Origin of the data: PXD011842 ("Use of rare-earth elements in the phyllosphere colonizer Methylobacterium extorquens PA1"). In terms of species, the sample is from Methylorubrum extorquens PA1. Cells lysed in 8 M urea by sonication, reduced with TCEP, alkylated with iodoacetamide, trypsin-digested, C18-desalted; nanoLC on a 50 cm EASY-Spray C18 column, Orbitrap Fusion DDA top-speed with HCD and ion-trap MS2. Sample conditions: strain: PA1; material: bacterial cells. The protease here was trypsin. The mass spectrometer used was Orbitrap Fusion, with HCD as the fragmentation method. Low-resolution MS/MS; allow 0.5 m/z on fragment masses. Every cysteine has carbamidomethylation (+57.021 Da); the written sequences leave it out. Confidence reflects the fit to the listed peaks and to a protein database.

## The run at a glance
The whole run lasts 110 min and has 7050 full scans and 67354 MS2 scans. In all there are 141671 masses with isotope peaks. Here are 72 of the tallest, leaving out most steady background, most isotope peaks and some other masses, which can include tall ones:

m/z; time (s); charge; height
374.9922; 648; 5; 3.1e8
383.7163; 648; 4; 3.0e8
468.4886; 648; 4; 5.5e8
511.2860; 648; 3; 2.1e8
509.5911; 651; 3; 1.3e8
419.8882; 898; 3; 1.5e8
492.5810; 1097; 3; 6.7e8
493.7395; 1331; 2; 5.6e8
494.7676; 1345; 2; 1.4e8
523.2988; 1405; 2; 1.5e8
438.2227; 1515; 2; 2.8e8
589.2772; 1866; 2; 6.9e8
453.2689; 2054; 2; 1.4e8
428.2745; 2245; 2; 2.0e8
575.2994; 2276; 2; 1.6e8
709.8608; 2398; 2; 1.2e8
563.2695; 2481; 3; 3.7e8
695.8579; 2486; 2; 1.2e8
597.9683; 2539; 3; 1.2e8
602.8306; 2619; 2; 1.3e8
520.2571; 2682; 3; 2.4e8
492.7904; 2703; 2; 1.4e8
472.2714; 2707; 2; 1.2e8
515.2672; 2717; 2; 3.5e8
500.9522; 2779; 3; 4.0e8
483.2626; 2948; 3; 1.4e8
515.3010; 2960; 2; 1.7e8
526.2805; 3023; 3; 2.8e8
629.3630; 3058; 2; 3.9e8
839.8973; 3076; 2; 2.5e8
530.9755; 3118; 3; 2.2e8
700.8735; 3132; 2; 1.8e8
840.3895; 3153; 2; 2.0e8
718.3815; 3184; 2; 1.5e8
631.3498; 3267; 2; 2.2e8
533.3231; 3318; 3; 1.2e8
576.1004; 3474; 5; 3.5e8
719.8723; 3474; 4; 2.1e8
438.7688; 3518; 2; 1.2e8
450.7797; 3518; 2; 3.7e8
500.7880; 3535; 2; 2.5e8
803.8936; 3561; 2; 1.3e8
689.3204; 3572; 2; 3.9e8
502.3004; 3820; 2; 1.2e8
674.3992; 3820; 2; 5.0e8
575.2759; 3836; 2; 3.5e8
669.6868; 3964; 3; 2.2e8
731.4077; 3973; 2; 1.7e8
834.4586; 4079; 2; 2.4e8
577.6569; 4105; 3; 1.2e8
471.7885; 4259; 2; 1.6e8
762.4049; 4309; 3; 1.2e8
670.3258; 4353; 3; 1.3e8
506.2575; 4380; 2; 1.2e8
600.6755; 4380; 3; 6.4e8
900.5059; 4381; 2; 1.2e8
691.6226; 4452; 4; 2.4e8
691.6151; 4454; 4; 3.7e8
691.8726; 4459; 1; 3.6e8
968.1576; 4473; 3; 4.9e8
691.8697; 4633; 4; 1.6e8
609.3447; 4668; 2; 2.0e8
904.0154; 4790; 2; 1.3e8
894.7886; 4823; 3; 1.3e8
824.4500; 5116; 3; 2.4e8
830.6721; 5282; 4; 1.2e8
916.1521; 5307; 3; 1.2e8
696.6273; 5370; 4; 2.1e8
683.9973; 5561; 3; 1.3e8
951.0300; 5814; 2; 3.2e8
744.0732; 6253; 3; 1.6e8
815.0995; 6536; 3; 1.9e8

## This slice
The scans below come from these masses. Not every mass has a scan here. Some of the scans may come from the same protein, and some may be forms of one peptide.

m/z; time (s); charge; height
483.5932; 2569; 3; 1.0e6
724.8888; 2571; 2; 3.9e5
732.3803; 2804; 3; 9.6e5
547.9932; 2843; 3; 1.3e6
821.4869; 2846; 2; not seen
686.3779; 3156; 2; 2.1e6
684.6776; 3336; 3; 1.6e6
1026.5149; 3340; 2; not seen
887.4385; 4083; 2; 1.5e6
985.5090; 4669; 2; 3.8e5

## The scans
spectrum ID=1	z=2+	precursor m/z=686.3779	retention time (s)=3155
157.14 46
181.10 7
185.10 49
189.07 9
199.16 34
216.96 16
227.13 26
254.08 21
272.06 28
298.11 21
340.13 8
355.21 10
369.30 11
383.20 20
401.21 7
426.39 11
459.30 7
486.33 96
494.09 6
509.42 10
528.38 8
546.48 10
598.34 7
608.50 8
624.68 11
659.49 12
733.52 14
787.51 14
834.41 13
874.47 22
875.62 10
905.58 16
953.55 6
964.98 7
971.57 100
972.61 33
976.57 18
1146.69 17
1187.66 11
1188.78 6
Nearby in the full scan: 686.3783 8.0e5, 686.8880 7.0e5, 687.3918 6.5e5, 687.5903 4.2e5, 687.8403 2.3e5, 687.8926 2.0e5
Match: AISEPSGALSLAGAK
Chance of being right: 0.99
Protein: L-threonine dehydratase (ilvA, A0A2N9AQA7, Methylorubrum extorquens)
Fragment assignments:
157.14  a2
185.10  b2
254.08  b3-H2O
272.06  b3
383.20  b4-H2O
401.21  b4
459.30  y5
486.33  y11++
528.38  y6-H2O
546.48  y6
659.49  y7
787.51  y9
874.47  y10
875.62  y10 M+1
953.55  y11-H2O
971.57  y11
972.61  y11 M+1
1187.66  y13
1188.78  y13 M+1

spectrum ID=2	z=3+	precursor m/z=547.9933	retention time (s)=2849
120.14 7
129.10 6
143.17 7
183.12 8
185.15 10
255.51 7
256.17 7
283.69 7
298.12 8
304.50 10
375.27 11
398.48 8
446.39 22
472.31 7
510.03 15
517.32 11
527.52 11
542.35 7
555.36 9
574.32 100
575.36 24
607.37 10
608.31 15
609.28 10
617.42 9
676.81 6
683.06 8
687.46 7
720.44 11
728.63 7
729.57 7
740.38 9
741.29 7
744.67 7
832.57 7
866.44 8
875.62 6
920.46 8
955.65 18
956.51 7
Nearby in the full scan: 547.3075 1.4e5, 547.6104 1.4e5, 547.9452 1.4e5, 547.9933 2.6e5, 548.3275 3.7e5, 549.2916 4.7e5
Match: KSVLVVGGASGLGAATVR
Chance of being right: 0.99
Protein: SDR family oxidoreductase (KEC54_26080, A0AAX3WGM3, Methylorubrum extorquens)
Fragment assignments:
256.17  y2-H2O
298.12  b3-NH3
375.27  y3
446.39  y4
517.32  y5
527.52  b5
542.35  precursor-H2O+++
574.32  y6
575.36  y6 M+1
608.31  y14++ or b6-H2O
687.46  y7
740.38  b8
744.67  y8
955.65  b11
956.51  b11 M+1

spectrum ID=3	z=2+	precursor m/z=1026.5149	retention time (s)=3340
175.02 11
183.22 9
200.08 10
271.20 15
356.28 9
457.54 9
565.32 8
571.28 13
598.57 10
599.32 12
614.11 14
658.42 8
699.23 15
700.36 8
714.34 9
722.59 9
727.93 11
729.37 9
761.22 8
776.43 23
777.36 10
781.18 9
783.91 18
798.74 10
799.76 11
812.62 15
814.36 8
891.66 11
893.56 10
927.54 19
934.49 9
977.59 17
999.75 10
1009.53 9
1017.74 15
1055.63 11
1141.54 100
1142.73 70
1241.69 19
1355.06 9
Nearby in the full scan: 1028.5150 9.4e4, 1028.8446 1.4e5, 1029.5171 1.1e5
Match: AQALADELVPMHGEGSVTAR
Chance of being right: 0.90
Protein: SDR family oxidoreductase (KEC54_26080, A0AAX3WGM3, Methylorubrum extorquens)
Fragment assignments:
175.02  y1
183.22  b2-NH3
200.08  b2
271.20  b3
356.28  a4
571.28  y11++
699.23  b7
700.36  b7 M+1
776.43  y8
777.36  y8 M+1
799.76  y15++
812.62  b8
891.66  y17++
893.56  b9-H2O
1017.74  precursor-H2O++
1141.54  y11
1142.73  y11 M+1

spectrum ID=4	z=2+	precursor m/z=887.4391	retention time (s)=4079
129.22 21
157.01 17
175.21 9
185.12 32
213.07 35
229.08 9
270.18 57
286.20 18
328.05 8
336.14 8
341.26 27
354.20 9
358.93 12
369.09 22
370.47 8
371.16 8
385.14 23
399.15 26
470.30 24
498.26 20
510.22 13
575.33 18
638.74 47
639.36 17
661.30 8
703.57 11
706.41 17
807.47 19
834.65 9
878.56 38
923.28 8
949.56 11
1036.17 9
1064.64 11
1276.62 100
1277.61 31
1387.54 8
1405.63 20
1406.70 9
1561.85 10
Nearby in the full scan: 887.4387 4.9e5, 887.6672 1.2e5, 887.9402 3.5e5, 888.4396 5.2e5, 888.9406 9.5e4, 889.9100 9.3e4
Match: VIGVEPDDAATMSEALR
Chance of being right: 0.99
Protein: L-threonine dehydratase (ilvA, A0A2N9AQA7, Methylorubrum extorquens)
Fragment assignments:
175.21  y1
185.12  a2
213.07  b2
270.18  b3
341.26  a4 or y3-H2O
369.09  b4
470.30  a5 or y4-H2O
498.26  b5
575.33  y5
638.74  y12++
703.57  y13++
706.41  y6
807.47  y7
949.56  y9
1064.64  y10
1276.62  y12
1277.61  y12 M+1
1387.54  y13-H2O
1405.63  y13
1406.70  y13 M+1
1561.85  y15

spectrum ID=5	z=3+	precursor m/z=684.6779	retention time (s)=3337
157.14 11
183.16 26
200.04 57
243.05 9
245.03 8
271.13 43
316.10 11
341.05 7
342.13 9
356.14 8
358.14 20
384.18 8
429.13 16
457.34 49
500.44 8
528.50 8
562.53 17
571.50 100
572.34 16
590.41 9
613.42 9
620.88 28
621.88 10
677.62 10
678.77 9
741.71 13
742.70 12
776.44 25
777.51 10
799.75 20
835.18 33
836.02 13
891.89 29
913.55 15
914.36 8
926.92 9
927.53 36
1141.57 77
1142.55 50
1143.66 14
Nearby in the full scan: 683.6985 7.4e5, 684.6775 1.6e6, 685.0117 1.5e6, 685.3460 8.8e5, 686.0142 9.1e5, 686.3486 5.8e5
The same neutral mass as scan 3, in a different charge state and at about the same time. Shared peaks include scan 3's b2, b3, y8, y11, y11++, y15++ and y17++.
Match: AQALADELVPMHGEGSVTAR
Chance of being right: 0.99
Protein: SDR family oxidoreductase (KEC54_26080, A0AAX3WGM3, Methylorubrum extorquens)
Fragment assignments:
157.14  y1-H2O
183.16  b2-NH3
200.04  b2
271.13  b3
384.18  b4
457.34  y9++
562.53  y11-H2O++
571.50  y11++
590.41  y6
620.88  y12++
677.62  y13++
741.71  y14++
776.44  y8
777.51  y8 M+1
799.75  y15++
835.18  y16++
891.89  y17++
913.55  y9
914.36  y9 M+1
926.92  y18++
1141.57  y11
1142.55  y11 M+1

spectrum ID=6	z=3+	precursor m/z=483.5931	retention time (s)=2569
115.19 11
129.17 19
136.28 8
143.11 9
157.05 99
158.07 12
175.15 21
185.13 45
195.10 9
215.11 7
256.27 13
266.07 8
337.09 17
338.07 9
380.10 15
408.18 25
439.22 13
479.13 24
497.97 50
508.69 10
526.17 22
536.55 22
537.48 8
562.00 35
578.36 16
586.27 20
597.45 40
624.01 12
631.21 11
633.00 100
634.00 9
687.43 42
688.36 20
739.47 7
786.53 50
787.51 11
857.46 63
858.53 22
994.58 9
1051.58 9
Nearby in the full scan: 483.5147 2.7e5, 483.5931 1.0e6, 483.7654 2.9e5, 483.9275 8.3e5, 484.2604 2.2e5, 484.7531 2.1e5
Match: ALAAAGHAVTFTYR
Chance of being right: 0.99
Protein: SDR family oxidoreductase (KEC54_26080, A0AAX3WGM3, Methylorubrum extorquens)
Fragment assignments:
157.05  y1-H2O or a2
175.15  y1
185.13  b2
256.27  b3
439.22  y3
497.97  y8++
526.17  y9++
562.00  y10++
586.27  y4
597.45  y11++
624.01  y12-H2O++
633.00  y12++
687.43  y5
688.36  y5 M+1
786.53  y6
787.51  y6 M+1
857.46  y7
858.53  y7 M+1
994.58  y8
1051.58  y9

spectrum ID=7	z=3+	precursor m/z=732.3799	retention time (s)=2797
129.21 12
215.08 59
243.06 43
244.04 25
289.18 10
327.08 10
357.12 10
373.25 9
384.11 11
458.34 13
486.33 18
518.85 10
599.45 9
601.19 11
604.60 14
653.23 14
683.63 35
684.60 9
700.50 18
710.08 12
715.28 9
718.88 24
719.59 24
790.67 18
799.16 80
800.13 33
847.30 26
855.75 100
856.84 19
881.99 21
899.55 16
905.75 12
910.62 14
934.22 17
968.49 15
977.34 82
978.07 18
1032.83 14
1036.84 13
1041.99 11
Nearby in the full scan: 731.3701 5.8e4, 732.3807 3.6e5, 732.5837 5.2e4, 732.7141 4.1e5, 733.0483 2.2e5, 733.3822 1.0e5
Match: LESGVICASAGNHAQGVALAAAK
Chance of being right: 0.99
Protein: L-threonine dehydratase (ilvA, A0A2N9AQA7, Methylorubrum extorquens)
Fragment assignments:
129.21  y1-H2O
215.08  a2
243.06  b2
289.18  y3
458.34  a5
486.33  b5
518.85  y11++
599.45  b6
604.60  y13++
683.63  y15++
700.50  y8
710.08  y16-H2O++
718.88  y16++
799.16  y17++
855.75  y18++
899.55  y10
977.34  y21++
1041.99  y22++

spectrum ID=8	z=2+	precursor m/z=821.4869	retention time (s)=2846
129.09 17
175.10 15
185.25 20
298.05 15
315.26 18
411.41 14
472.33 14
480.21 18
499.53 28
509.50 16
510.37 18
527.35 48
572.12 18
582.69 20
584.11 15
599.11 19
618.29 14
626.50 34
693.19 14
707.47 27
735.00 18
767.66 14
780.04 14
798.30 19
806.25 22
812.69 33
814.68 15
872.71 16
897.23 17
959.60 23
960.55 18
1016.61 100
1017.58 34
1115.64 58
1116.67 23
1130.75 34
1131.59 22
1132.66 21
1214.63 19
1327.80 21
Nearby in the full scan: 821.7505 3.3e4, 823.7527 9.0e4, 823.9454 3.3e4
Match: KSVLVVGGASGLGAATVR
Chance of being right: 0.90
Protein: SDR family oxidoreductase (KEC54_26080, A0AAX3WGM3, Methylorubrum extorquens)
Fragment assignments:
175.10  y1
315.26  b3
411.41  b4-NH3
480.21  y11++
510.37  b5-NH3
527.35  b5
599.11  b14++ or y14-H2O++
626.50  b6
812.69  precursor-H2O++
959.60  y11
960.55  y11 M+1
1016.61  y12
1017.58  y12 M+1
1115.64  y13
1116.67  y13 M+1
1214.63  y14
1327.80  y15

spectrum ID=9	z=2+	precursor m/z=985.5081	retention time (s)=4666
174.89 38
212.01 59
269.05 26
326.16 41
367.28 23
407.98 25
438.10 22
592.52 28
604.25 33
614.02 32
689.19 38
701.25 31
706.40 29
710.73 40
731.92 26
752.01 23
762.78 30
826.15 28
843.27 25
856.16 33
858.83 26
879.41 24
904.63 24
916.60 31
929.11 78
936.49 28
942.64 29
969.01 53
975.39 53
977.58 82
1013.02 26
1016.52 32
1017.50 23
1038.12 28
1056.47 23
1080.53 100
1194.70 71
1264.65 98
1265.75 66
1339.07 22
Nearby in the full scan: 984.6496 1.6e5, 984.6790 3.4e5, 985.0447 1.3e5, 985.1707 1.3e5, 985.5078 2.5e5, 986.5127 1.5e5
Match: NPGAGPLVAISSGANLNFDR
Chance of being right: 0.90
Protein: L-threonine dehydratase (ilvA, A0A2N9AQA7, Methylorubrum extorquens)
Fragment assignments:
212.01  b2
269.05  b3
706.40  b8
977.58  b11
1080.53  y10
1264.65  y12
1265.75  y12 M+1

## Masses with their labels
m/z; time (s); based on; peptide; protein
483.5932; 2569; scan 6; ALAAAGHAVTFTYR; SDR family oxidoreductase (A0AAX3WGM3)
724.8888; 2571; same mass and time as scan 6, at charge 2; ALAAAGHAVTFTYR; SDR family oxidoreductase (A0AAX3WGM3)
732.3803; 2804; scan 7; LESGVICASAGNHAQGVALAAAK; ilvA
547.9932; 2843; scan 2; KSVLVVGGASGLGAATVR; SDR family oxidoreductase (A0AAX3WGM3)
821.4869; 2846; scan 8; KSVLVVGGASGLGAATVR; SDR family oxidoreductase (A0AAX3WGM3)
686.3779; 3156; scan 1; AISEPSGALSLAGAK; ilvA
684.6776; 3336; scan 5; AQALADELVPMHGEGSVTAR; SDR family oxidoreductase (A0AAX3WGM3)
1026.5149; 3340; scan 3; AQALADELVPMHGEGSVTAR; SDR family oxidoreductase (A0AAX3WGM3)
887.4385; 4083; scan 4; VIGVEPDDAATMSEALR; ilvA
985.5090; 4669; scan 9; NPGAGPLVAISSGANLNFDR; ilvA

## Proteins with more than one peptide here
- Scans 1, 4, 7 and 9: 4 peptides of L-threonine dehydratase (ilvA, A0A2N9AQA7, Methylorubrum extorquens). These scans cover residues 106-128, 238-254, 312-326 and 332-351 of its 550 residues.
- Scans 2, 3, 5, 6 and 8: 3 peptides of SDR family oxidoreductase (KEC54_26080, A0AAX3WGM3, Methylorubrum extorquens). These scans cover residues 10-41 and 47-66 of its 257 residues.